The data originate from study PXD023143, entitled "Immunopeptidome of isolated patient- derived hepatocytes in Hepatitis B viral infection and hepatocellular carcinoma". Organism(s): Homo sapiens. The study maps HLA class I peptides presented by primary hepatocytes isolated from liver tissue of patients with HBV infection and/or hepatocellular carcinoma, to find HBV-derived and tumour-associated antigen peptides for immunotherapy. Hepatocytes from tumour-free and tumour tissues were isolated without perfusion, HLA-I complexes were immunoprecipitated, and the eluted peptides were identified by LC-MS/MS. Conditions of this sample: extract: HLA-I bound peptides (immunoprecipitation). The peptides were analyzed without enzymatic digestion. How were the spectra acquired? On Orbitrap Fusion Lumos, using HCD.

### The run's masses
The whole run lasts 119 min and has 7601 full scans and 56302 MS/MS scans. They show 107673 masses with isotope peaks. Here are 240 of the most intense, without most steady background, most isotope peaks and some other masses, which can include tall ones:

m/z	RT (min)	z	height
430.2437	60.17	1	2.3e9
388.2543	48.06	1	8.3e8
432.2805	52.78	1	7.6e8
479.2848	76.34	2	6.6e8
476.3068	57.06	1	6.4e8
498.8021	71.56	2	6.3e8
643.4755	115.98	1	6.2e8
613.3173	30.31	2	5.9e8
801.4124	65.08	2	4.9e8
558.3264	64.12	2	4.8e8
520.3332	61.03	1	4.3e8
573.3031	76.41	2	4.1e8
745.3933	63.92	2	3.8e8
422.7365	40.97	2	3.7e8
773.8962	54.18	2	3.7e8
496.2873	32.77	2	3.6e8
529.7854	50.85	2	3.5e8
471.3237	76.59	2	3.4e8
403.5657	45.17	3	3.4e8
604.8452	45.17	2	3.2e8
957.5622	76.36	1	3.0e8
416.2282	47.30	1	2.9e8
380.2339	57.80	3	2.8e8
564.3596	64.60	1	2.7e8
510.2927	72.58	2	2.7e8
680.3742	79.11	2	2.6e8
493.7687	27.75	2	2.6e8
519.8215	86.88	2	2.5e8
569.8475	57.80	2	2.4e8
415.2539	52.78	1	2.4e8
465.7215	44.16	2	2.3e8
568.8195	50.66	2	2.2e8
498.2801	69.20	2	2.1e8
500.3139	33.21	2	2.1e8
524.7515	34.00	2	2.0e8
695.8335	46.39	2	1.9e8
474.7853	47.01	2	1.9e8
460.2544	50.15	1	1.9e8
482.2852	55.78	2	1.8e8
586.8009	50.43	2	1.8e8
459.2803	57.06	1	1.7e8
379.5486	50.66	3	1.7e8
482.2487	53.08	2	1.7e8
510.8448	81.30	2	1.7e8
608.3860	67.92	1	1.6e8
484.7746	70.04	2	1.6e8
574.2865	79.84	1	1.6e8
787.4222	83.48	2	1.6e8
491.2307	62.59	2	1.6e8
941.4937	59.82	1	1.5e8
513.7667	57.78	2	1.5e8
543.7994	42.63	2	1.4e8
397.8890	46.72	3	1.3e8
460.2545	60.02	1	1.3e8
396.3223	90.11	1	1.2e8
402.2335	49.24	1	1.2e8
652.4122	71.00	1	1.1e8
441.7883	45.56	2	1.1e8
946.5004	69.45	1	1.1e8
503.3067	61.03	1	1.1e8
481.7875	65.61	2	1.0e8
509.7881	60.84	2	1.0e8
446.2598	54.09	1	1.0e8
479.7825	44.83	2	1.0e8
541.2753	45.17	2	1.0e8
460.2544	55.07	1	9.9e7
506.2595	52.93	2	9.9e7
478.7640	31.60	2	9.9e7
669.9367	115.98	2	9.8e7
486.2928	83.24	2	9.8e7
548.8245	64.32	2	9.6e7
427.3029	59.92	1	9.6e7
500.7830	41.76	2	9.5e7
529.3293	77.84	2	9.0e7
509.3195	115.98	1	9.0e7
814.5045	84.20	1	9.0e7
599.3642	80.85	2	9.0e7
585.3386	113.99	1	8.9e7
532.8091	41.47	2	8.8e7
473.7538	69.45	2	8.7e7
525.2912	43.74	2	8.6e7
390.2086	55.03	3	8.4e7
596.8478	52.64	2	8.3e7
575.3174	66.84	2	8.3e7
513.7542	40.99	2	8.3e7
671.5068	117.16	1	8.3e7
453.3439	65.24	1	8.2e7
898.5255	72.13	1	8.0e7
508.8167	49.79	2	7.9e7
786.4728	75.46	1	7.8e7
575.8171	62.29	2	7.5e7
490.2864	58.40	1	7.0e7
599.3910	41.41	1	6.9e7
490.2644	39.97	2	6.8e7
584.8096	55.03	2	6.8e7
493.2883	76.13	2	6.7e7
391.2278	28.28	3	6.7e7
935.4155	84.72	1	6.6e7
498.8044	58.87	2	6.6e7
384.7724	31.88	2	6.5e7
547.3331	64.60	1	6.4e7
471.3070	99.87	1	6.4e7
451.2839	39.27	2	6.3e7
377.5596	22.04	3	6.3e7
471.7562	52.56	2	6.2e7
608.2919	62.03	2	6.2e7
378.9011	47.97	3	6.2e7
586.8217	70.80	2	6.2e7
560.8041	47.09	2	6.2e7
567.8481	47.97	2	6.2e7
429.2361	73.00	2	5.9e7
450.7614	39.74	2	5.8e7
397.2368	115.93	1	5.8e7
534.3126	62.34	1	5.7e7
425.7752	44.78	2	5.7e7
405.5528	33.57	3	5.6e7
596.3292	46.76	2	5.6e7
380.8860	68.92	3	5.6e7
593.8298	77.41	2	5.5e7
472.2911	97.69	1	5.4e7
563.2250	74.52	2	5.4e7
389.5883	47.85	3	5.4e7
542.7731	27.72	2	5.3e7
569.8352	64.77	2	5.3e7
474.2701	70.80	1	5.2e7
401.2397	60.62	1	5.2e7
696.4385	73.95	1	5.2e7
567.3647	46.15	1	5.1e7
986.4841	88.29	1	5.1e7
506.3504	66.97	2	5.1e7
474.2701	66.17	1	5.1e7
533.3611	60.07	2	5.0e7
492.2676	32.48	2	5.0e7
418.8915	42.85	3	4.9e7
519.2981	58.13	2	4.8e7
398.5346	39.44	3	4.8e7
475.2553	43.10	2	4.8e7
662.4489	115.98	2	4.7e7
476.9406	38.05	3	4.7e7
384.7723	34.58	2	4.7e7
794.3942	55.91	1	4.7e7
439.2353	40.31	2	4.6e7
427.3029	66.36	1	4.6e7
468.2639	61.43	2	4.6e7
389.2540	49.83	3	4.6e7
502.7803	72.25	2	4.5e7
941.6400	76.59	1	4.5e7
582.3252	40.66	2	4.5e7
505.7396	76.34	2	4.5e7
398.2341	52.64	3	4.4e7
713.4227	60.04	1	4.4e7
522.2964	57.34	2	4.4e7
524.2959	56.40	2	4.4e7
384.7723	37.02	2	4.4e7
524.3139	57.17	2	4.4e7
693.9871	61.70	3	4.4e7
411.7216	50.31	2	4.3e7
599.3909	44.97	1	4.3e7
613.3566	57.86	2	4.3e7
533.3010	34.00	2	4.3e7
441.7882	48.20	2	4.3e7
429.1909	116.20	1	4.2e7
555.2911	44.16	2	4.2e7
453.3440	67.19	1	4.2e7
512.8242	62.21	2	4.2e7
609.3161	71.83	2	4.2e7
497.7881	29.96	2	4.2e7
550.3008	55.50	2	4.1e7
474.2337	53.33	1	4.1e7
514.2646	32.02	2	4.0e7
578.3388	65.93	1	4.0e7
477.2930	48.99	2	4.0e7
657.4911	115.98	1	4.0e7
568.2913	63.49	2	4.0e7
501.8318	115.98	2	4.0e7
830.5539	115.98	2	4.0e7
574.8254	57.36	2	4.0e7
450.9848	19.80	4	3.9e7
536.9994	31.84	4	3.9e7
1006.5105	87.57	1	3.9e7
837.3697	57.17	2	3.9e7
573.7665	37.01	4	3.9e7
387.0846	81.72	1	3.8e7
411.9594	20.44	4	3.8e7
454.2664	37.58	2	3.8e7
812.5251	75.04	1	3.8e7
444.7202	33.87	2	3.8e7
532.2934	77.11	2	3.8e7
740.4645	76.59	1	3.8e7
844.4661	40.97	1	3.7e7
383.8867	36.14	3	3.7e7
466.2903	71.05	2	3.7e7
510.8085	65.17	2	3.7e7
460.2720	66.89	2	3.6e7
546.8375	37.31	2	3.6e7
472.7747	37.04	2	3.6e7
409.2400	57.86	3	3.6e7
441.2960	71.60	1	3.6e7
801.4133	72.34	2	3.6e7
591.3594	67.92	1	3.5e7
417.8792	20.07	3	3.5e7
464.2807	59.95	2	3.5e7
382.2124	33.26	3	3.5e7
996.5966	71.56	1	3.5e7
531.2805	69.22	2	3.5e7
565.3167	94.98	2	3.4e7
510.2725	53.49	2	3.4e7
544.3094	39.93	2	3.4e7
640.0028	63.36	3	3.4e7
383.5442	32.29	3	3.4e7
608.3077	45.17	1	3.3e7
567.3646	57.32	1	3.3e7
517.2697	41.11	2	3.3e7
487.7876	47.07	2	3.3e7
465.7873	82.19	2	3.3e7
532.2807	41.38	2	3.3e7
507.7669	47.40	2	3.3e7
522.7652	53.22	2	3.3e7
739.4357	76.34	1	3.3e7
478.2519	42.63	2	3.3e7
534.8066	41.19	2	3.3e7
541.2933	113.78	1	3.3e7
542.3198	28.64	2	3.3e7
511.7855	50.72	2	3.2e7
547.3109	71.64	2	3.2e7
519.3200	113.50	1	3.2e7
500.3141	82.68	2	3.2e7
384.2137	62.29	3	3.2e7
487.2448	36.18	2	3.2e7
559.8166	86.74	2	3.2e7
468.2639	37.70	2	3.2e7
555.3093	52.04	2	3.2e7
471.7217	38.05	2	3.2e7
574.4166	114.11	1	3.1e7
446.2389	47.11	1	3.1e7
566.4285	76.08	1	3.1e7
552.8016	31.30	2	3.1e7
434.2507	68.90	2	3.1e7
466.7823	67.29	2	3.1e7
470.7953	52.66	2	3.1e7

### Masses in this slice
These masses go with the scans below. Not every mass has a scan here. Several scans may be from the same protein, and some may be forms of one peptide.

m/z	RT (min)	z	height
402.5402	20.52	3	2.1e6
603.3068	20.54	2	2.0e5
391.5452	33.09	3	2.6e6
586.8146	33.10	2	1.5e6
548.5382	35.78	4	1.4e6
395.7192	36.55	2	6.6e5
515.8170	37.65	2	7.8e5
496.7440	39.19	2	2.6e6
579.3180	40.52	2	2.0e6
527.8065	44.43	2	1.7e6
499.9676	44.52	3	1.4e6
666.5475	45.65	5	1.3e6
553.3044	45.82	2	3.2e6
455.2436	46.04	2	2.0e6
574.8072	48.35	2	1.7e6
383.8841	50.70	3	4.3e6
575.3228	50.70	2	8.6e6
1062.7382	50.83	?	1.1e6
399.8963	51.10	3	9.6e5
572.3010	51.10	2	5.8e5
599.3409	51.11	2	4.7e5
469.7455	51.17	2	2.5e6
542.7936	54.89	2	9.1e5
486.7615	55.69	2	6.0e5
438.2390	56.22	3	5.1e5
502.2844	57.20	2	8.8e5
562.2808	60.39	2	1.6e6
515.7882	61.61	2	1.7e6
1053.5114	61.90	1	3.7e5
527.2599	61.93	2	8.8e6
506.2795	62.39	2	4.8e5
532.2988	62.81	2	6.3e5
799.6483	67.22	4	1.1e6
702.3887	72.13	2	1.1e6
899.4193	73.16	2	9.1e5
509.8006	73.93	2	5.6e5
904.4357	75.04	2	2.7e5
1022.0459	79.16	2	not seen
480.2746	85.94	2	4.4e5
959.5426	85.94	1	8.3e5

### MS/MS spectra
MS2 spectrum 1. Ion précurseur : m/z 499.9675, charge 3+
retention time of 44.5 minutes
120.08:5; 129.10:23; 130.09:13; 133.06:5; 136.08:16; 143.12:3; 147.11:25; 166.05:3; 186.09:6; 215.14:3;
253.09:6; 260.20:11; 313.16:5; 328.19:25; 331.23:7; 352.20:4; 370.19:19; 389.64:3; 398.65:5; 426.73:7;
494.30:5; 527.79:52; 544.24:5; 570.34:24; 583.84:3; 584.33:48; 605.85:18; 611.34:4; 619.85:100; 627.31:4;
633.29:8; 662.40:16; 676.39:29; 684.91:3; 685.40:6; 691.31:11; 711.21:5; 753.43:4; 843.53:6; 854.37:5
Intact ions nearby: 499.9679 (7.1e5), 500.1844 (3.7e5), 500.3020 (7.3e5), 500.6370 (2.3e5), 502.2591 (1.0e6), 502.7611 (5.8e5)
Peptide call: RVRAGDTLQGIALK, probable
Peaks accounted for:
- 120.08: b2-NH3++
- 129.10: y1-H2O+
- 130.09: y1-NH3+
- 147.11: y1+
- 186.09: int. QG
- 215.14: int. TL
- 260.20: y2+
- 328.19: b6++
- 331.23: y3+
- 494.30: precursor-NH3+++
- 527.79: b10++
- 584.33: b11++
- 611.34: b12-NH3++
- 619.85: b12++
- 662.40: y13-H2O++
- 676.39: b13++
- 843.53: y8+

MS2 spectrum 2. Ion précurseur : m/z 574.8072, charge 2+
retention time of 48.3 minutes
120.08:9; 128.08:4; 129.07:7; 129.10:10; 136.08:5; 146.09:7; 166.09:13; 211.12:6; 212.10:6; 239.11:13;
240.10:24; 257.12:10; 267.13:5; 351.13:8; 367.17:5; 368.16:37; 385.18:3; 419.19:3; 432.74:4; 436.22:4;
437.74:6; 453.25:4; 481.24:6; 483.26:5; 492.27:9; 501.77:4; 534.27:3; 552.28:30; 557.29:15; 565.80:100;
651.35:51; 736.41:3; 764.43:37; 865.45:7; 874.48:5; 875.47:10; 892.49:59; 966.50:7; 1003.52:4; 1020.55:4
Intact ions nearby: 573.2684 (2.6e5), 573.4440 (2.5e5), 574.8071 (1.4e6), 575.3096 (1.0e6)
Peptide call: QQQIVRETF, secure
Peaks accounted for:
- 120.08: imm. F
- 166.09: y1+
- 239.11: b2-H2O+
- 240.10: b2-NH3+
- 257.12: b2+
- 267.13: y2+
- 367.17: b3-H2O+
- 368.16: b3-NH3+
- 385.18: b3+
- 432.74: b7-H2O++
- 437.74: y7-H2O++
- 481.24: b4-NH3+
- 483.26: b8-H2O++
- 492.27: b8++
- 501.77: y8-H2O++
- 534.27: y4-H2O+
- 552.28: y4+
- 565.80: precursor-H2O++
- 651.35: y5+
- 736.41: b6-NH3+
- 764.43: y6+
- 865.45: b7-NH3+
- 874.48: y7-H2O+
- 875.47: y7-NH3+
- 892.49: y7+
- 966.50: b8-NH3+
- 1003.52: y8-NH3+
- 1020.55: y8+

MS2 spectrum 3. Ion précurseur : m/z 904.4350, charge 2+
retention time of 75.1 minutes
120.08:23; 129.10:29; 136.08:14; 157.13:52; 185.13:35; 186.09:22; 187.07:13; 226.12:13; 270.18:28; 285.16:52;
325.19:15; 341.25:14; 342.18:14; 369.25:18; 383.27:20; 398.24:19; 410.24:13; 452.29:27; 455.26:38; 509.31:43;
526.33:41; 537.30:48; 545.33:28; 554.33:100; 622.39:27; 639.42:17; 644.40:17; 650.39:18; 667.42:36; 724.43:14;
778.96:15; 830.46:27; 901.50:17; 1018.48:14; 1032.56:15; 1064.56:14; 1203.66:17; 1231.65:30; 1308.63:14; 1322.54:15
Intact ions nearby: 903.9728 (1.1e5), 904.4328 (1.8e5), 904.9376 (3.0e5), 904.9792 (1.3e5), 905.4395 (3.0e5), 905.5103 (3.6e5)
Peptide call: AIADEEDYAGEVKDLGL, probable
Peaks accounted for:
- 136.08: imm. Y
- 157.13: a2+
- 185.13: b2+
- 545.33: y5+
- 644.40: y6+
- 830.46: y8+
- 901.50: y9+
- 1064.56: y10+
- 1308.63: y12+

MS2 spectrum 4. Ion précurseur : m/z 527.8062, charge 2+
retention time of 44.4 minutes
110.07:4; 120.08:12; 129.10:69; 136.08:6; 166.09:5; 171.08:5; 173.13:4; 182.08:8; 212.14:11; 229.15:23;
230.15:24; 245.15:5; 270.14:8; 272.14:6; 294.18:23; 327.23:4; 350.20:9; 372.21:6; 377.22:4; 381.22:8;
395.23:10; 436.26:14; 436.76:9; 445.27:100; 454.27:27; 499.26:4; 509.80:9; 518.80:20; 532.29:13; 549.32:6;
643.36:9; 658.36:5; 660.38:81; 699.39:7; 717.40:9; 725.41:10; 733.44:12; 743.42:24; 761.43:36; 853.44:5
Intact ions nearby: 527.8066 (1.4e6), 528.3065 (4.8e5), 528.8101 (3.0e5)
Peptide call: RDIFKTKF, secure
Peaks accounted for:
- 120.08: imm. F
- 166.09: y1+
- 212.14: int. KT-H2O
- 230.15: int. KT
- 272.14: b2+
- 294.18: y2+
- 372.21: b6-H2O++
- 377.22: y3-H2O+
- 381.22: b6++
- 395.23: y3+
- 436.26: b7-H2O++
- 436.76: b7-NH3++
- 445.27: b7++
- 518.80: precursor-H2O++
- 532.29: b4+
- 643.36: b5-NH3+
- 660.38: b5+
- 733.44: a6+
- 743.42: b6-H2O+
- 761.43: b6+

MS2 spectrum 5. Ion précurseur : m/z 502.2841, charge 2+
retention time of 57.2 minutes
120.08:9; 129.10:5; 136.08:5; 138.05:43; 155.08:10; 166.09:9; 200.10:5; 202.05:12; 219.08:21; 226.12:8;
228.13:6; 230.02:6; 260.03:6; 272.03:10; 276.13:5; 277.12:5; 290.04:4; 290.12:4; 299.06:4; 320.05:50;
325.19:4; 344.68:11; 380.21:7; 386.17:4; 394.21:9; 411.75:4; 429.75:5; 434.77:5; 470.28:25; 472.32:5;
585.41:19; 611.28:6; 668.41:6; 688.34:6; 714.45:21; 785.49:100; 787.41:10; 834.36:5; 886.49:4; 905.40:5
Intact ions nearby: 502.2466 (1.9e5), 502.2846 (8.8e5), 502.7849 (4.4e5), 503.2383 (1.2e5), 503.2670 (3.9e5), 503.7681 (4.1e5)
Peptide call: AM[Oxidation]AELRVVV, secure
Peaks accounted for:
- 155.08: b2-CH4SO+
- 219.08: b2+
- 226.12: b3-CH4SO+
- 290.12: b3+
- 344.68: b6++
- 394.21: b7++
- 470.28: precursor-CH4SO++
- 472.32: y4+
- 585.41: y5+
- 688.34: b6+
- 714.45: y6+
- 785.49: y7+
- 787.41: b7+
- 886.49: b8+

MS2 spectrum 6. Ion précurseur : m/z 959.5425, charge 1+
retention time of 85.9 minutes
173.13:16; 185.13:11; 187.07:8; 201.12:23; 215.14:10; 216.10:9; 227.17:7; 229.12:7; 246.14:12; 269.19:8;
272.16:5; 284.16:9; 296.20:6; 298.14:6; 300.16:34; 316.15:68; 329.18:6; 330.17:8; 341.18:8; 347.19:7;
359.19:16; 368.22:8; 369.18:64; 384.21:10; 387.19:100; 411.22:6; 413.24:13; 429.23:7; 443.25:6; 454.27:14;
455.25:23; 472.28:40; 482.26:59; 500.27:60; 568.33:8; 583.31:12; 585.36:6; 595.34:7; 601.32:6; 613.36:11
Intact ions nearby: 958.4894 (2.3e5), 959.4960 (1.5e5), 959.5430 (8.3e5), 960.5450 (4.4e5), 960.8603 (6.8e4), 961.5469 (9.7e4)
Peptide call: SLDALITNI, secure
Peaks accounted for:
- 173.13: a2+
- 185.13: int. AL
- 187.07: int. DA
- 201.12: b2+
- 215.14: int. IT
- 216.10: int. TN
- 227.17: int. LI
- 229.12: int. LD
- 246.14: y2+
- 300.16: int. LDA
- 316.15: b3+
- 329.18: y3-H2O+
- 347.19: y3+
- 359.19: a4+
- 369.18: b4-H2O+
- 387.19: b4+
- 413.24: int. LDAL
- 443.25: y4-NH3+
- 472.28: a5+
- 482.26: b5-H2O+
- 500.27: b5+
- 585.36: a6+
- 595.34: b6-H2O+
- 613.36: b6+

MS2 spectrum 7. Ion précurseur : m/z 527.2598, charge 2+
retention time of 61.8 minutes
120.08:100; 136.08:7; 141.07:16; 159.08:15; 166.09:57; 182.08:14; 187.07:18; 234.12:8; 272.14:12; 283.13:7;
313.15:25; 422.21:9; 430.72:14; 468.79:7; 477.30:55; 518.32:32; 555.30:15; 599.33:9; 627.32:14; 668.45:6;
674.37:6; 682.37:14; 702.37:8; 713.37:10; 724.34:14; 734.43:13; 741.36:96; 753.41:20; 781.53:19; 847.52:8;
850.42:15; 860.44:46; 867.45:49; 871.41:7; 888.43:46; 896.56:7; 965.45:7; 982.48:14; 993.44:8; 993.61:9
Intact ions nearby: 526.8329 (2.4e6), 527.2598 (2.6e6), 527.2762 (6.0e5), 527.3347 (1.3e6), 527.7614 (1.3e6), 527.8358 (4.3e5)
Peptide call: ADNARVNFF, secure
Peaks accounted for:
- 120.08: imm. F
- 159.08: a2+
- 166.09: y1+
- 187.07: b2+
- 313.15: y2+
- 599.33: a6+
- 627.32: b6+
- 682.37: y5+
- 713.37: a7+
- 724.34: b7-NH3+
- 741.36: b7+
- 753.41: y6+
- 850.42: y7-NH3+
- 860.44: a8+
- 867.45: y7+
- 871.41: b8-NH3+
- 888.43: b8+
- 965.45: y8-NH3+
- 982.48: y8+

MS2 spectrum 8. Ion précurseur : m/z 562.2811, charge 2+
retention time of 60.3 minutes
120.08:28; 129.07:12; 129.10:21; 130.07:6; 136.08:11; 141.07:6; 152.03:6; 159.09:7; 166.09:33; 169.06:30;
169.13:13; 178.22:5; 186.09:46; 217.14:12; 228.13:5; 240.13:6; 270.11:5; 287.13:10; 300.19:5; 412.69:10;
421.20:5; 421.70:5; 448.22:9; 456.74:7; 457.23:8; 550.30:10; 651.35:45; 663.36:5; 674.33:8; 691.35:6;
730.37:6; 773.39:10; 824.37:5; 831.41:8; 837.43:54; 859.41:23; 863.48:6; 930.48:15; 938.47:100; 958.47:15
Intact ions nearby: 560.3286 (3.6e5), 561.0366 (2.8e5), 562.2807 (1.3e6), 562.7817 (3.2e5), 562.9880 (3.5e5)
Peptide call: GQTWTREVF, secure
Peaks accounted for:
- 120.08: imm. F
- 159.09: imm. W
- 166.09: y1+
- 169.06: b2-NH3+
- 186.09: b2+
- 270.11: b3-NH3+
- 287.13: b3+
- 421.20: b7-H2O++
- 550.30: y4+
- 651.35: y5+
- 730.37: b6+
- 831.41: a7+
- 837.43: y6+
- 859.41: b7+
- 930.48: a8+
- 938.47: y7+
- 958.47: b8+

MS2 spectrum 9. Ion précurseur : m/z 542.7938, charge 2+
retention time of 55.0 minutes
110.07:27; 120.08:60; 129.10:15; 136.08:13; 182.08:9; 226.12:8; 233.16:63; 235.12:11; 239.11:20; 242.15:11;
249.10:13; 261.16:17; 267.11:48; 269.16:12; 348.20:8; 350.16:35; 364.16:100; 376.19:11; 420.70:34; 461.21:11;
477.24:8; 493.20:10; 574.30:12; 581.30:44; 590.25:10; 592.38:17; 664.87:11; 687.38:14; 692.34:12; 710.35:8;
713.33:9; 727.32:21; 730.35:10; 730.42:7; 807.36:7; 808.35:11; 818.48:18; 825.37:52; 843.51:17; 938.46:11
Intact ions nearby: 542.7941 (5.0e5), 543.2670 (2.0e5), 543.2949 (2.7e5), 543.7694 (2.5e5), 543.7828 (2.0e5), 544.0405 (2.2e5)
Peptide call: HEPEPHILL, secure
Peaks accounted for:
- 110.07: imm. H
- 239.11: a2+
- 249.10: b2-H2O+
- 267.11: b2+
- 348.20: int. PHI
- 364.16: b3+
- 420.70: b7++
- 461.21: int. PEPH
- 477.24: b8++
- 493.20: b4+
- 574.30: int. PEPHI
- 590.25: b5+
- 592.38: y5+
- 687.38: int. PEPHIL
- 727.32: b6+
- 818.48: y7+

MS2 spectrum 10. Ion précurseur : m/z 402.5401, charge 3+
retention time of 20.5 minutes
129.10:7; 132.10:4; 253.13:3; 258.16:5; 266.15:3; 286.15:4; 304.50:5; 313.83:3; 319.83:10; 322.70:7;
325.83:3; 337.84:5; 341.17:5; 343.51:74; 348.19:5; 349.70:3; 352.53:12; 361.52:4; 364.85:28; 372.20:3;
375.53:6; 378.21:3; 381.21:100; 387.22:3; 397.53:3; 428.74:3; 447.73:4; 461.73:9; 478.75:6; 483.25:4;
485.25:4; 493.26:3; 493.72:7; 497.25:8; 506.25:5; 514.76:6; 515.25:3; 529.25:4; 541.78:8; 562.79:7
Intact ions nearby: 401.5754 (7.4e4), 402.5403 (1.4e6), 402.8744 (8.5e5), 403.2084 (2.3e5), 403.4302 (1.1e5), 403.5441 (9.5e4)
Peptide call: REM[Oxidation]ERREAL, probable
Peaks accounted for:
- 132.10: y1+
- 258.16: a2+
- 286.15: b2+
- 322.70: y5++
- 378.21: y6-H2O++
- 381.21: precursor-CH4SO+++
- 387.22: y6++
- 493.72: b7-NH3++
- 529.25: b8-NH3++

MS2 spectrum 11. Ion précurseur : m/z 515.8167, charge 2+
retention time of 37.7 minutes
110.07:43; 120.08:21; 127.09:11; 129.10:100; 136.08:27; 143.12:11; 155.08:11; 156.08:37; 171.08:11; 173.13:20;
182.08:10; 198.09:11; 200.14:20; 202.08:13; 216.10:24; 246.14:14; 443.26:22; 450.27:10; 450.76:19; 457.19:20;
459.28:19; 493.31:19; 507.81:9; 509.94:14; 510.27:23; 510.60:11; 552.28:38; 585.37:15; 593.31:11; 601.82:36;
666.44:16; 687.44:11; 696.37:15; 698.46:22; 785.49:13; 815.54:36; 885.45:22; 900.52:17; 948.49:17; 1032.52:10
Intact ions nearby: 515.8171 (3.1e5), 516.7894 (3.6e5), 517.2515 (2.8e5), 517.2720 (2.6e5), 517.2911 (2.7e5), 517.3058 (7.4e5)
Peptide call: SQKKIISNL, secure
Peaks accounted for:
- 198.09: b2-H2O+
- 216.10: b2+
- 246.14: y2+
- 450.27: b8++
- 585.37: b5+
- 687.44: y6+
- 698.46: b6+
- 785.49: b7+
- 815.54: y7+

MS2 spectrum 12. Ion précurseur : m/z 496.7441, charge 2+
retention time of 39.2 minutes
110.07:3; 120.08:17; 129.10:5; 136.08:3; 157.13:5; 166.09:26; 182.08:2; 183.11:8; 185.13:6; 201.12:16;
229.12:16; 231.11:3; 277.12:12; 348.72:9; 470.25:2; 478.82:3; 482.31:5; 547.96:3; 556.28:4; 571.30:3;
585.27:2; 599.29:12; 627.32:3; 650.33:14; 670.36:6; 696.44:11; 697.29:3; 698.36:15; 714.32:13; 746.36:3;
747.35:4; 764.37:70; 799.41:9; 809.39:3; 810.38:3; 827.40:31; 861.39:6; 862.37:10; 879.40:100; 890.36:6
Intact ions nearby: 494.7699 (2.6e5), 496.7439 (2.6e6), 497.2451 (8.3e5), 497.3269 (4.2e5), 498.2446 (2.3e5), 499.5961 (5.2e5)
Peptide call: IDNGRAAEF, secure
Peaks accounted for:
- 120.08: imm. F
- 166.09: y1+
- 201.12: a2+
- 229.12: b2+
- 277.12: y2-H2O+
- 556.28: b5+
- 627.32: b6+
- 650.33: y6+
- 670.36: a7+
- 698.36: b7+
- 746.36: y7-H2O+
- 747.35: y7-NH3+
- 764.37: y7+
- 799.41: a8+
- 809.39: b8-H2O+
- 810.38: b8-NH3+
- 827.40: b8+
- 861.39: y8-H2O+
- 862.37: y8-NH3+
- 879.40: y8+

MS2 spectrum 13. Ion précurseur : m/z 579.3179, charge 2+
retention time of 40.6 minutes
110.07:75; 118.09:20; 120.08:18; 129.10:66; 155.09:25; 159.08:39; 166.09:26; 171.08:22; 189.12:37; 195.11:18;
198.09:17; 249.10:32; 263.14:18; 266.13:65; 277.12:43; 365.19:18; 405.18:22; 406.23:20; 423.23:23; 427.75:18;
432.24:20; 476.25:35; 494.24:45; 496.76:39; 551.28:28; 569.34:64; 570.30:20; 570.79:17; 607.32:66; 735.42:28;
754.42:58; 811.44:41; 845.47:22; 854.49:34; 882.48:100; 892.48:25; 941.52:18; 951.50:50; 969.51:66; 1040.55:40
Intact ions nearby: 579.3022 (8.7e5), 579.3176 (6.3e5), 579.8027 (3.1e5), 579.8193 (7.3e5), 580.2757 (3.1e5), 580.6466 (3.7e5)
Peptide call: AERLVGQGASAV, secure
Peaks accounted for:
- 118.09: y1+
- 189.12: y2+
- 406.23: b8++
- 476.25: b10-H2O++
- 569.34: b5+
- 754.42: b7+
- 811.44: b8+
- 854.49: a9+
- 882.48: b9+
- 941.52: a10+
- 951.50: b10-H2O+
- 969.51: b10+
- 1040.55: b11+
Further peaks fit a co-eluting peptide: HQVEIKQEF/2 at m/z 579.30, with y1+ 166.09, b2+ 266.13, b3+ 365.19, b4+ 494.24, y4+ 551.28, b5+ 607.32, b6+ 735.42, y7+ 892.48

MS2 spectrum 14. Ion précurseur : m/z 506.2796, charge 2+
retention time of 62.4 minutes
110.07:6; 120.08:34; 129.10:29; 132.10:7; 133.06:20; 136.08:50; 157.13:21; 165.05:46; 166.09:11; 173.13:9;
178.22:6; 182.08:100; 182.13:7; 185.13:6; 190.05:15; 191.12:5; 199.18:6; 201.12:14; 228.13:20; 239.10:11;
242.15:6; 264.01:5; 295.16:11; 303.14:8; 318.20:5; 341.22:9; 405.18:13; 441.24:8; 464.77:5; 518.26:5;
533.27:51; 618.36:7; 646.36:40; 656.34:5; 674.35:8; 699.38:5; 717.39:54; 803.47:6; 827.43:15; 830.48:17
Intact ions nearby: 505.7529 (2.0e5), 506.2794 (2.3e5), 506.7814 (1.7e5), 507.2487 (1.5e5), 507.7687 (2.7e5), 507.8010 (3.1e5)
Peptide call: AIKFEGAIY, secure
Peaks accounted for:
- 120.08: imm. F
- 136.08: imm. Y
- 157.13: a2+
- 182.08: y1+
- 185.13: b2+
- 242.15: int. GAI
- 295.16: y2+
- 405.18: int. FEGA
- 618.36: a6+
- 646.36: b6+
- 699.38: b7-H2O+
- 717.39: b7+
- 827.43: y7+
- 830.48: b8+

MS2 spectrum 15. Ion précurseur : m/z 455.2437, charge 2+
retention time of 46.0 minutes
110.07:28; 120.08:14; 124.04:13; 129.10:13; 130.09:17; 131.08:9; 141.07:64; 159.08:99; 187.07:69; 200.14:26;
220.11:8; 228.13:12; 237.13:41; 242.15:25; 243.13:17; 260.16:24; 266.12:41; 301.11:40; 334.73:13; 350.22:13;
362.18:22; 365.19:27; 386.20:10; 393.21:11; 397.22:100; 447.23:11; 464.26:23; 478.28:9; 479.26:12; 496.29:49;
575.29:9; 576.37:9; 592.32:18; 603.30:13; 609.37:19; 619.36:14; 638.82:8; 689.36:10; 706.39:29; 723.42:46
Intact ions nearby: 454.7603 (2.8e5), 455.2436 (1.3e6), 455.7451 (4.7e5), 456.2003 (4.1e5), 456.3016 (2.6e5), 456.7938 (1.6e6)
Peptide call: GENLVHQI, secure
Peaks accounted for:
- 110.07: imm. H
- 159.08: a2+
- 187.07: b2+
- 200.14: int. NL-CO
- 228.13: int. NL
- 237.13: int. VH
- 242.15: y2-H2O+
- 243.13: y2-NH3+
- 260.16: y2+
- 266.12: int. HQ
- 301.11: b3+
- 350.22: int. LVH
- 365.19: int. VHQ
- 397.22: y3+
- 464.26: int. NLVH
- 478.28: y4-H2O+
- 479.26: y4-NH3+
- 496.29: y4+
- 609.37: y5+
- 706.39: y6-NH3+
- 723.42: y6+

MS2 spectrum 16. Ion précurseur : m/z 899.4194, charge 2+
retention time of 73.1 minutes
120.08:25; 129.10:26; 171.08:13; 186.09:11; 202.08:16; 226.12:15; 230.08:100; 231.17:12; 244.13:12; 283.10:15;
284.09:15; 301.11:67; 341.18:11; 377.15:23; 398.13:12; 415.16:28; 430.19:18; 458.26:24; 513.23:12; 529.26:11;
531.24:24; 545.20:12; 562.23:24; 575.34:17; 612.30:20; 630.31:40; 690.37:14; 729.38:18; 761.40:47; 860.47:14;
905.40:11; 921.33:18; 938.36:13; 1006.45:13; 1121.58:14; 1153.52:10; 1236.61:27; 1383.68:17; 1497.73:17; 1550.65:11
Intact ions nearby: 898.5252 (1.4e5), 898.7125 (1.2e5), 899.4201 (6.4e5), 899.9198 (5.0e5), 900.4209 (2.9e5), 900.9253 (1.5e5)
Peptide call: NDANFDNFVADKDTVL, secure
Peaks accounted for:
- 120.08: imm. F
- 186.09: int. AN
- 202.08: a2+
- 230.08: b2+
- 231.17: y2+
- 244.13: int. DK
- 283.10: b3-H2O+
- 284.09: b3-NH3+
- 301.11: b3+
- 377.15: int. NFD
- 398.13: b4-NH3+
- 415.16: b4+
- 430.19: int. ADKD
- 545.20: b5-NH3+
- 562.23: b5+
- 575.34: y5+
- 690.37: y6+
- 761.40: y7+
- 860.47: y8+
- 921.33: b8-NH3+
- 938.36: b8+
- 1121.58: y10+
- 1236.61: y11+
- 1383.68: y12+
- 1497.73: y13+
- 1550.65: b14-NH3+

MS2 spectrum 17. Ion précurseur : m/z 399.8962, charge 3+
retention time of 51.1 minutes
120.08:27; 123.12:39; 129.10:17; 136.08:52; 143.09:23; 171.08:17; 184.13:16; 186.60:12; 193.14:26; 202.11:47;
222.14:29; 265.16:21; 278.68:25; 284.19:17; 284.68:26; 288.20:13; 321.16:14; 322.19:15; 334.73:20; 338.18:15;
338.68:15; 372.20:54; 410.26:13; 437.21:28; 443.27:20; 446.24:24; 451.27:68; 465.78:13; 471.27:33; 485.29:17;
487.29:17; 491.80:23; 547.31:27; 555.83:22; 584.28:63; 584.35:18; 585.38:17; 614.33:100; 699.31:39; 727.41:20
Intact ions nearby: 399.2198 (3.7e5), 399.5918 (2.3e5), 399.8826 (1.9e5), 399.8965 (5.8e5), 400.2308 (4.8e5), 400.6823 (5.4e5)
Peptide call: SQRVLYIRY, secure
Peaks accounted for:
- 136.08: imm. Y
- 186.60: b3++
- 321.16: y2-NH3+
- 338.18: y2+
- 372.20: b3+
- 443.27: a4+
- 451.27: y3+
- 471.27: b4+
- 491.80: y7++
- 547.31: y8-NH3++
- 555.83: y8++
- 584.35: b5+
- 614.33: y4+
- 727.41: y5+

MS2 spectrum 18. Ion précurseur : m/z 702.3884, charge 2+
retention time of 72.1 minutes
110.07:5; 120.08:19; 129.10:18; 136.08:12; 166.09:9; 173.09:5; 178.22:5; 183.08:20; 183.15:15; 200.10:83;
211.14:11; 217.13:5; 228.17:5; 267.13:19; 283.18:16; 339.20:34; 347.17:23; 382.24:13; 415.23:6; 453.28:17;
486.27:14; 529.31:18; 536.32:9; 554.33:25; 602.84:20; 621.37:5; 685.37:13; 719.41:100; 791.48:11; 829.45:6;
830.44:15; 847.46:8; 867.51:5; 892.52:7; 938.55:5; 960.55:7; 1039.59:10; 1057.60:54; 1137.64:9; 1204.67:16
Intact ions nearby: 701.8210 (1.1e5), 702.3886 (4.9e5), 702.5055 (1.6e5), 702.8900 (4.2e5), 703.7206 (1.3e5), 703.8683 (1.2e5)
Peptide call: AQFPLQPGKVATF, secure
Peaks accounted for:
- 120.08: imm. F
- 166.09: y1+
- 173.09: int. AT
- 183.08: b2-NH3+
- 183.15: int. PL-CO
- 200.10: b2+
- 211.14: int. PL
- 228.17: int. KV
- 267.13: y2+
- 283.18: int. PGK
- 339.20: int. PLQ
- 347.17: b3+
- 382.24: int. PGKV
- 415.23: y8-H2O++
- 453.28: int. PGKVA
- 486.27: int. QFPL
- 529.31: y10++
- 554.33: int. PGKVAT
- 602.84: y11++
- 621.37: int. PLQPGK
- 685.37: b6+
- 719.41: y7+
- 829.45: y8-H2O+
- 830.44: y8-NH3+
- 847.46: y8+
- 960.55: y9+
- 1039.59: y10-H2O+
- 1057.60: y10+
- 1137.64: b11+
- 1204.67: y11+

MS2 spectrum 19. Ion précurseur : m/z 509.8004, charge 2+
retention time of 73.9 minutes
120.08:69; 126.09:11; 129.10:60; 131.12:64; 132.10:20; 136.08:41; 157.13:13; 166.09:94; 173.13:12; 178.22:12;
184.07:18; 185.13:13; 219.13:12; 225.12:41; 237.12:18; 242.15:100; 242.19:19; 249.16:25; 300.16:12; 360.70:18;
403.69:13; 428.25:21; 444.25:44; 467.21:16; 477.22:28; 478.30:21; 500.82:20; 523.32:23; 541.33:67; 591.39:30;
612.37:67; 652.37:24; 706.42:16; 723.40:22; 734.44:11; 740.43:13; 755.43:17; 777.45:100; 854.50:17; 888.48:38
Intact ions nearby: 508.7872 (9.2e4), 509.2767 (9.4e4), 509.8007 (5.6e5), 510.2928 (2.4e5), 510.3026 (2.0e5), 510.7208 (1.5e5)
Peptide call: LQADLKLAF, secure
Peaks accounted for:
- 120.08: imm. F
- 157.13: int. LA-CO
- 166.09: y1+
- 185.13: int. LA
- 225.12: b2-NH3+
- 237.12: y2+
- 242.15: b2+
- 242.19: int. LK
- 300.16: int. ADL
- 428.25: int. ADLK
- 444.25: y8-H2O++
- 478.30: y4+
- 591.39: y5+
- 652.37: b6-NH3+
- 706.42: y6+
- 777.45: y7+
- 888.48: y8-NH3+

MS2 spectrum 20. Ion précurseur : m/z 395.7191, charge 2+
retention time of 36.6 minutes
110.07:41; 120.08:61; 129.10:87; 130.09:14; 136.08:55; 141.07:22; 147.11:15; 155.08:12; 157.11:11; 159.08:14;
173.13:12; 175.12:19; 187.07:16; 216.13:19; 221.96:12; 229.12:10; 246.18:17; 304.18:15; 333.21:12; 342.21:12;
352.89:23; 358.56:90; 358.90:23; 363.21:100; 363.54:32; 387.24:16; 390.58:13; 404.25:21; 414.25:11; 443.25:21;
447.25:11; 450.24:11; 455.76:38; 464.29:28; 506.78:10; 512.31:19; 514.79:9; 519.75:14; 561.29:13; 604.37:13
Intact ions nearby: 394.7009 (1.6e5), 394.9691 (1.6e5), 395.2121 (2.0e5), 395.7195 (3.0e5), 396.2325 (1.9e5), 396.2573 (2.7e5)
Peptide call: ADSLASKV, favoured
Peaks accounted for:
- 159.08: a2+
- 187.07: b2+
- 246.18: y2+
- 333.21: y3+
- 404.25: y4+
- 604.37: y6+

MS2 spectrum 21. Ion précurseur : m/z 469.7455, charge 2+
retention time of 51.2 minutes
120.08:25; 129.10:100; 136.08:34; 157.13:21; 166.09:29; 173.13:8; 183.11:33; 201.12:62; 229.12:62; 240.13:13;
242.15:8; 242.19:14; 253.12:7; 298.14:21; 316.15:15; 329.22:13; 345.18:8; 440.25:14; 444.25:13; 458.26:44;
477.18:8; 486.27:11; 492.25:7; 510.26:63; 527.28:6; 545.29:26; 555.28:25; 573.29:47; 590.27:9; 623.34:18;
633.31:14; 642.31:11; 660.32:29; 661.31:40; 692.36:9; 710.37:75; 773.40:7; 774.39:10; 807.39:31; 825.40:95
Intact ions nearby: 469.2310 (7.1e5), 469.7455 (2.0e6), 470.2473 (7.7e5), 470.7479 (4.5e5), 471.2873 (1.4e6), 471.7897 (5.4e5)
Peptide call: IDSLKESF, secure
Peaks accounted for:
- 120.08: imm. F
- 166.09: y1+
- 201.12: a2+
- 229.12: b2+
- 242.19: int. LK
- 253.12: y2+
- 298.14: b3-H2O+
- 316.15: b3+
- 329.22: int. SLK
- 345.18: int. KES
- 444.25: int. DSLK
- 458.26: int. SLKE
- 492.25: y4-H2O+
- 510.26: y4+
- 623.34: y5+
- 692.36: y6-H2O+
- 710.37: y6+
- 773.40: b7+
- 807.39: y7-H2O+
- 825.40: y7+

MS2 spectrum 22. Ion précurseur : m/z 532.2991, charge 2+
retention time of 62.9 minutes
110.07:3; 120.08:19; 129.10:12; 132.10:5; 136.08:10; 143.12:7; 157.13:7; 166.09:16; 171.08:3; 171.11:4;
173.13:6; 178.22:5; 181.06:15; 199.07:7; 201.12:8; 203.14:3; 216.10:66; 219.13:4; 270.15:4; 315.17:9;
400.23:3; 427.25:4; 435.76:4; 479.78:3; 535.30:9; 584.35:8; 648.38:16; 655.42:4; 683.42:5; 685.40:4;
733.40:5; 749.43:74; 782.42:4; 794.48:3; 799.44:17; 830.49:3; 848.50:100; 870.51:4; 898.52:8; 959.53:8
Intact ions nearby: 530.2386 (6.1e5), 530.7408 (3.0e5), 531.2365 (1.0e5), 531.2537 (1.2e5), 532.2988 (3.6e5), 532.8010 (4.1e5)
Peptide call: SQVTLRNVF, secure
Peaks accounted for:
- 120.08: imm. F
- 166.09: y1+
- 173.13: int. VT-CO
- 199.07: b2-NH3+
- 201.12: int. VT
- 216.10: b2+
- 315.17: b3+
- 400.23: b7++
- 479.78: y8-H2O++
- 535.30: y4+
- 648.38: y5+
- 685.40: b6+
- 749.43: y6+
- 782.42: b7-NH3+
- 799.44: b7+
- 830.49: y7-H2O+
- 848.50: y7+
- 870.51: a8+
- 898.52: b8+
- 959.53: y8-NH3+

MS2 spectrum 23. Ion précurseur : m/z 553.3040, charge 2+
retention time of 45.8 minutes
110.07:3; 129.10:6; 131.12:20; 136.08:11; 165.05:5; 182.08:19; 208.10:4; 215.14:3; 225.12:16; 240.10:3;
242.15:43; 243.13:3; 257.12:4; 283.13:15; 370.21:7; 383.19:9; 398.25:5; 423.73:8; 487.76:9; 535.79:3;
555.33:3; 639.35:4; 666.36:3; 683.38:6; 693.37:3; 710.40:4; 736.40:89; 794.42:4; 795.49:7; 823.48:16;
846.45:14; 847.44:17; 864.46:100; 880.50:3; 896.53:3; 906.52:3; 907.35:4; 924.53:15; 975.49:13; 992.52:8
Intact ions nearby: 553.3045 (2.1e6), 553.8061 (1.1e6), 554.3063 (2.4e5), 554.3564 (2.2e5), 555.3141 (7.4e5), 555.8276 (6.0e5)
Peptide call: LQQPRSLTY, secure
Peaks accounted for:
- 136.08: imm. Y
- 182.08: y1+
- 215.14: int. LT
- 225.12: b2-NH3+
- 242.15: b2+
- 257.12: int. QQ
- 283.13: y2+
- 370.21: b3+
- 423.73: y7-H2O++
- 487.76: y8-H2O++
- 555.33: int. PRSLT
- 639.35: y5+
- 693.37: b6-NH3+
- 710.40: b6+
- 736.40: y6+
- 795.49: a7+
- 823.48: b7+
- 846.45: y7-H2O+
- 847.44: y7-NH3+
- 864.46: y7+
- 896.53: a8+
- 906.52: b8-H2O+
- 924.53: b8+
- 975.49: y8-NH3+
- 992.52: y8+

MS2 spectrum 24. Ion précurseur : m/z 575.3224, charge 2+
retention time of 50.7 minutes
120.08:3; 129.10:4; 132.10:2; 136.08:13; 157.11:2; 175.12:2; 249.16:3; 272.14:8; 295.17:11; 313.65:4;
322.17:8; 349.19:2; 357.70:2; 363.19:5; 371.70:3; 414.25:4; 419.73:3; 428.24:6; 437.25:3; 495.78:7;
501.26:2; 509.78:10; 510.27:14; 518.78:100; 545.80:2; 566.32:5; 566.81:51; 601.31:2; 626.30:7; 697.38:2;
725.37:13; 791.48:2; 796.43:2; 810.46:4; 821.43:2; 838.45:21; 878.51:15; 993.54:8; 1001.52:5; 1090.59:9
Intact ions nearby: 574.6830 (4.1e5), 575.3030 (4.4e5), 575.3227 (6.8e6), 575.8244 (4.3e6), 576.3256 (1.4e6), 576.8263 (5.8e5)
Peptide call: RDSQRVLYI, secure
Peaks accounted for:
- 132.10: y1+
- 136.08: imm. Y
- 272.14: b2+
- 295.17: y2+
- 313.65: b5-NH3++
- 322.17: b5++
- 363.19: b6-NH3++
- 371.70: b6++
- 419.73: b7-NH3++
- 428.24: b7++
- 501.26: b8-NH3++
- 509.78: b8++
- 566.32: precursor-H2O++
- 566.81: precursor-NH3++
- 626.30: b5-NH3+
- 725.37: b6-NH3+
- 791.48: y6+
- 838.45: b7-NH3+
- 878.51: y7+
- 993.54: y8+
- 1001.52: b8-NH3+

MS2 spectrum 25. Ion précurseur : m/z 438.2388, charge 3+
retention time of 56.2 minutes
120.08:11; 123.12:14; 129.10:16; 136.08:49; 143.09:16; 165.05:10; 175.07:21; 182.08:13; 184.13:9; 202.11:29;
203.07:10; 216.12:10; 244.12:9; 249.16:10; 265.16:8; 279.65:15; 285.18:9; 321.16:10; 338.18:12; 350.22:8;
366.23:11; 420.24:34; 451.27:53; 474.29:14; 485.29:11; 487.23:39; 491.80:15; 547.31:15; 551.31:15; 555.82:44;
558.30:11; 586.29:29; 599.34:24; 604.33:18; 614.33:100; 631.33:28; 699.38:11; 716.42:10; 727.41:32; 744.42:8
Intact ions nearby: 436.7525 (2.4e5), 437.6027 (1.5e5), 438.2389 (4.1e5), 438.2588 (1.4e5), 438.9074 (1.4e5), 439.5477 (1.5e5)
Compared with scan 17, the neutral mass is about 115.03 Da heavier. Recurring here: scan 17's y2+, y3+, y4+, y5+, y7++ and y8++. Shifted by that mass, divided by the ion's charge: scan 17's b3+ to 487.23 (b4+ here), b3++ to 244.12 (b4++ here), b4+ to 586.29 (b5+ here), b5+ to 699.38 (b6+ here).
Peptide call: DSQRVLYIRY, secure
Peaks accounted for:
- 136.08: imm. Y
- 175.07: a2+
- 182.08: y1+
- 203.07: b2+
- 244.12: b4++
- 321.16: y2-NH3+
- 338.18: y2+
- 451.27: y3+
- 487.23: b4+
- 491.80: y7++
- 547.31: y8-NH3++
- 555.82: y8++
- 558.30: a5+
- 586.29: b5+
- 599.34: y9++
- 614.33: y4+
- 699.38: b6+
- 727.41: y5+

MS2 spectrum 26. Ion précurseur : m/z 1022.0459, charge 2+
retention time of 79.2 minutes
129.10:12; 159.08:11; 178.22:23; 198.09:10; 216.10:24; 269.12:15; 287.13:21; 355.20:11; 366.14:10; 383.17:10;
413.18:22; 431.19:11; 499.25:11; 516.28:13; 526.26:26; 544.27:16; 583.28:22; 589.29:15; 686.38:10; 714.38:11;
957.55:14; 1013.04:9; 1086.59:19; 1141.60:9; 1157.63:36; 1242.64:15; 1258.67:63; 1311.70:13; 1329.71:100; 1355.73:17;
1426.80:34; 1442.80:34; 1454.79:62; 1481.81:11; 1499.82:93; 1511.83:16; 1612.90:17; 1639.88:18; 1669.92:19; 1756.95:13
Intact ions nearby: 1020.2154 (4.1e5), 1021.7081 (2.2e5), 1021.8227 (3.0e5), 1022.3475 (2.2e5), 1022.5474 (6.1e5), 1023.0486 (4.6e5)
Peptide call: TGGASGLGLATAERLVGQGASAV, secure
Peaks accounted for:
- 159.08: b2+
- 198.09: b3-H2O+
- 216.10: b3+
- 269.12: b4-H2O+
- 287.13: b4+
- 413.18: b6-H2O+
- 431.19: b6+
- 516.28: a7+
- 526.26: b7-H2O+
- 544.27: b7+
- 583.28: b8-H2O+
- 589.29: y7+
- 686.38: a9+
- 714.38: b9+
- 957.55: y10+
- 1013.04: precursor-H2O++
- 1086.59: y11+
- 1157.63: y12+
- 1242.64: b14+
- 1258.67: y13+
- 1311.70: y14-H2O+
- 1329.71: y14+
- 1355.73: b15+
- 1426.80: a16+
- 1442.80: y15+
- 1454.79: b16+
- 1481.81: y16-H2O+
- 1499.82: y16+
- 1511.83: b17+
- 1612.90: y17+
- 1639.88: b18+
- 1669.92: y18+
- 1756.95: y19+

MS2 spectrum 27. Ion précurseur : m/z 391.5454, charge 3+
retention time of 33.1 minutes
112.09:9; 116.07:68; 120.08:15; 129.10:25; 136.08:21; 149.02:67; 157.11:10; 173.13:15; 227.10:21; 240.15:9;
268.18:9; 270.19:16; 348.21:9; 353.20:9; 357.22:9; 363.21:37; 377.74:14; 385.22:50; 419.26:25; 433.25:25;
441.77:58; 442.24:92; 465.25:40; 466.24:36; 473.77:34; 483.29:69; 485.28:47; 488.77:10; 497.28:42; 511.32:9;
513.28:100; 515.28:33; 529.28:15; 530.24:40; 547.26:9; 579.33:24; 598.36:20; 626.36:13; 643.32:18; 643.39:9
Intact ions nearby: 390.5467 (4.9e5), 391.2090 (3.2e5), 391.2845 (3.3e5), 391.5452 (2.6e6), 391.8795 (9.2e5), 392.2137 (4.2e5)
Peptide call: RLDGAIRM[Oxidation]QP, secure
Peaks accounted for:
- 112.09: imm. R-NH3
- 116.07: y1+
- 227.10: y2-NH3+
- 270.19: b2+
- 357.22: a3+
- 385.22: b3+
- 442.24: b4+
- 465.25: b8++
- 485.28: a5+
- 513.28: b5+
- 529.28: b9++
- 530.24: y4-NH3+
- 547.26: y4+
- 626.36: b6+
- 643.32: y5-NH3+

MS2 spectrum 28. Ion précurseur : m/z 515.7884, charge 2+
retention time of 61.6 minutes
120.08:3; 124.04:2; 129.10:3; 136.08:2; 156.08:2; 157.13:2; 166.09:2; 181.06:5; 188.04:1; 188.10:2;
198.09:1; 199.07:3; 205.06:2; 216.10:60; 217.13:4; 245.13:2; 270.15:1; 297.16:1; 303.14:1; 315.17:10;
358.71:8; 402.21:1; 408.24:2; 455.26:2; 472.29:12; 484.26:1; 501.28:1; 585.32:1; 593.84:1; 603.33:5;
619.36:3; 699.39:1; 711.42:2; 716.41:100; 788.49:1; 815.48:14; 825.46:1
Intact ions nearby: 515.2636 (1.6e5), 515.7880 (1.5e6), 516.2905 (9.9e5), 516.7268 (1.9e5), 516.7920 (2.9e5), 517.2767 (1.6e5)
Peptide call: SQVPFPSRL, secure
Peaks accounted for:
- 120.08: imm. F
- 188.10: a2+
- 198.09: b2-H2O+
- 199.07: b2-NH3+
- 216.10: b2+
- 217.13: int. PF-CO
- 245.13: int. PF
- 297.16: b3-H2O+
- 315.17: b3+
- 358.71: y6++
- 408.24: y7++
- 455.26: y4-NH3+
- 472.29: y4+
- 585.32: int. PFPSR
- 619.36: y5+
- 716.41: y6+
- 815.48: y7+

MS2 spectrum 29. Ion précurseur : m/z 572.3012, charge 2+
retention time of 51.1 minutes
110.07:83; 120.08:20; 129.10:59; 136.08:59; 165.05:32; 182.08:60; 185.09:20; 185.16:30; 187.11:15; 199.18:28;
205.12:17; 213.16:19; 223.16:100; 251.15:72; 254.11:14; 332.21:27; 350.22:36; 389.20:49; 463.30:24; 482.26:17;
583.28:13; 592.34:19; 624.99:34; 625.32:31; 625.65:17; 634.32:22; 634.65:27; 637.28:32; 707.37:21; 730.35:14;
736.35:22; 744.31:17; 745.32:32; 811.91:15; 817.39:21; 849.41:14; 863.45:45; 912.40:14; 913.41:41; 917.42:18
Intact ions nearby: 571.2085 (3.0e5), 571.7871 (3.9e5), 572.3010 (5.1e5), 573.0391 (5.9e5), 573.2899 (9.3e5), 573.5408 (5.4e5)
Peptide call: IIKEYTDVY, probable
Peaks accounted for:
- 136.08: imm. Y
- 182.08: y1+
- 199.18: a2+
- 863.45: b7+
- 917.42: y7+

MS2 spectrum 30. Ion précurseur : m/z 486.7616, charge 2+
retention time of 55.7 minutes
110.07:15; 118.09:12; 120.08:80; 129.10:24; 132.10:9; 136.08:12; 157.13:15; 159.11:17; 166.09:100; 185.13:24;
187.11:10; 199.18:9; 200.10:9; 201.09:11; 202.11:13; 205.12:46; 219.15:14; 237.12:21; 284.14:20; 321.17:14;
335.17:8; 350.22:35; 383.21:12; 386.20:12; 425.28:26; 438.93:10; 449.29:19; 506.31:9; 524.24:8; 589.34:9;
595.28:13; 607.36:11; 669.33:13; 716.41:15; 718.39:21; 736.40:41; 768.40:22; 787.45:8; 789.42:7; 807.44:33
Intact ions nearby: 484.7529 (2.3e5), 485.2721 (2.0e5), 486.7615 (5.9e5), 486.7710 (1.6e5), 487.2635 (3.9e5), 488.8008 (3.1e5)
Peptide call: LVHVGTEAF, secure
Peaks accounted for:
- 110.07: imm. H
- 120.08: imm. F
- 166.09: y1+
- 201.09: int. EA
- 237.12: y2+
- 350.22: b3+
- 449.29: b4+
- 506.31: b5+
- 589.34: b6-H2O+
- 607.36: b6+
- 718.39: b7-H2O+
- 736.40: b7+
- 789.42: b8-H2O+
- 807.44: b8+

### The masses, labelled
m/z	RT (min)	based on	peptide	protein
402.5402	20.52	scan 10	REM[Oxidation]ERREAL	CCDC6
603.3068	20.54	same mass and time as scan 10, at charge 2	REM[Oxidation]ERREAL	CCDC6
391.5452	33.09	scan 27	RLDGAIRM[Oxidation]QP	HSD17B10
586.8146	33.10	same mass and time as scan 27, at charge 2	RLDGAIRM[Oxidation]QP	HSD17B10
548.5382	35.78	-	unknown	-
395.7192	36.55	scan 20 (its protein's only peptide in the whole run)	ADSLASKV (uncertain)	BET1L, if the peptide is right (rests on one peptide)
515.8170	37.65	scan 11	SQKKIISNL	MYO18A
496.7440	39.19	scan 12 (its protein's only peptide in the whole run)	IDNGRAAEF	ZCRB1 (rests on one peptide)
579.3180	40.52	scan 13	AERLVGQGASAV	HSD17B10
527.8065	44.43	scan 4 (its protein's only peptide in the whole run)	RDIFKTKF	HK3 (rests on one peptide)
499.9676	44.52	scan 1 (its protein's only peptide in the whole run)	RVRAGDTLQGIALK	LYSMD2 (rests on one peptide)
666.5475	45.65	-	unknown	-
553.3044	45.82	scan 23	LQQPRSLTY	GART
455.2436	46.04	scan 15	GENLVHQI	CD163
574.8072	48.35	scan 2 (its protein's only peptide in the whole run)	QQQIVRETF	AP3S2 (rests on one peptide)
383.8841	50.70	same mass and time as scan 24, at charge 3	RDSQRVLYI	TRAPPC9
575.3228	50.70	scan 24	RDSQRVLYI	TRAPPC9
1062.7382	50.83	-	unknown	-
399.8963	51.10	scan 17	SQRVLYIRY	TRAPPC9
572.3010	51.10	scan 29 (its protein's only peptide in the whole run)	IIKEYTDVY	MAGED2 (rests on one peptide)
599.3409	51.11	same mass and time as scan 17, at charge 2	SQRVLYIRY	TRAPPC9
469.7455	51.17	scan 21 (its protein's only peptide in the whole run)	IDSLKESF	FOXJ2 (rests on one peptide)
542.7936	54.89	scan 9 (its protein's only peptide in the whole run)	HEPEPHILL	CKS2 (or a close relative) (rests on one peptide)
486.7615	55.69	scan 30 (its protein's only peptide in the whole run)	LVHVGTEAF	ERCC5 (rests on one peptide)
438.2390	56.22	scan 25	DSQRVLYIRY	TRAPPC9
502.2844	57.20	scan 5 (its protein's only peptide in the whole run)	AM[Oxidation]AELRVVV	CYP4F22 (rests on one peptide)
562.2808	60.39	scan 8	GQTWTREVF	AHNAK
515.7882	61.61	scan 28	SQVPFPSRL	HSD17B10
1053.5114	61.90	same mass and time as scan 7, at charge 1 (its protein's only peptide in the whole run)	ADNARVNFF	DHX16 (rests on one peptide)
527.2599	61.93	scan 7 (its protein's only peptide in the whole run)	ADNARVNFF	DHX16 (rests on one peptide)
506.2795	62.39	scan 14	AIKFEGAIY	GART
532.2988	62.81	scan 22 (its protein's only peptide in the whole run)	SQVTLRNVF	POMT1 (rests on one peptide)
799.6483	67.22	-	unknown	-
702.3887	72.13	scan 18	AQFPLQPGKVATF	TRAPPC9
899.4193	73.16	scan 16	NDANFDNFVADKDTVL	PDIA4
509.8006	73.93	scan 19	LQADLKLAF	MYO18A
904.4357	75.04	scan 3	AIADEEDYAGEVKDLGL	PDIA4
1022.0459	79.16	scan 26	TGGASGLGLATAERLVGQGASAV	HSD17B10
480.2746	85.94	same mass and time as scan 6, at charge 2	SLDALITNI	ADH1C
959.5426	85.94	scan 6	SLDALITNI	ADH1C

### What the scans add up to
- Scans 3 and 16: 2 peptides of Protein disulfide-isomerase A4 (PDIA4, P13667). These scans cover residues 68-83 and 451-467 of its 645 residues.
- Scans 11 and 19: 2 peptides of Unconventional myosin-XVIIIa (MYO18A, Q92614). These scans cover residues 965-973 and 1918-1926 of its 2054 residues.
- Scans 13, 26, 27 and 28: 4 peptides of 3-hydroxyacyl-CoA dehydrogenase type-2 (HSD17B10, Q99714). These scans cover residues 16-38, 219-227 and 252-261 of its 261 residues.
- Scans 14 and 23: 2 peptides of Trifunctional purine biosynthetic protein adenosine-3 (GART, P22102). These scans cover residues 409-417 and 429-437 of its 1010 residues.
- Scans 17, 18, 24 and 25: 4 peptides of Trafficking protein particle complex subunit 9 (TRAPPC9, Q96Q05). These scans cover residues 47-57 and 776-788 of its 1148 residues.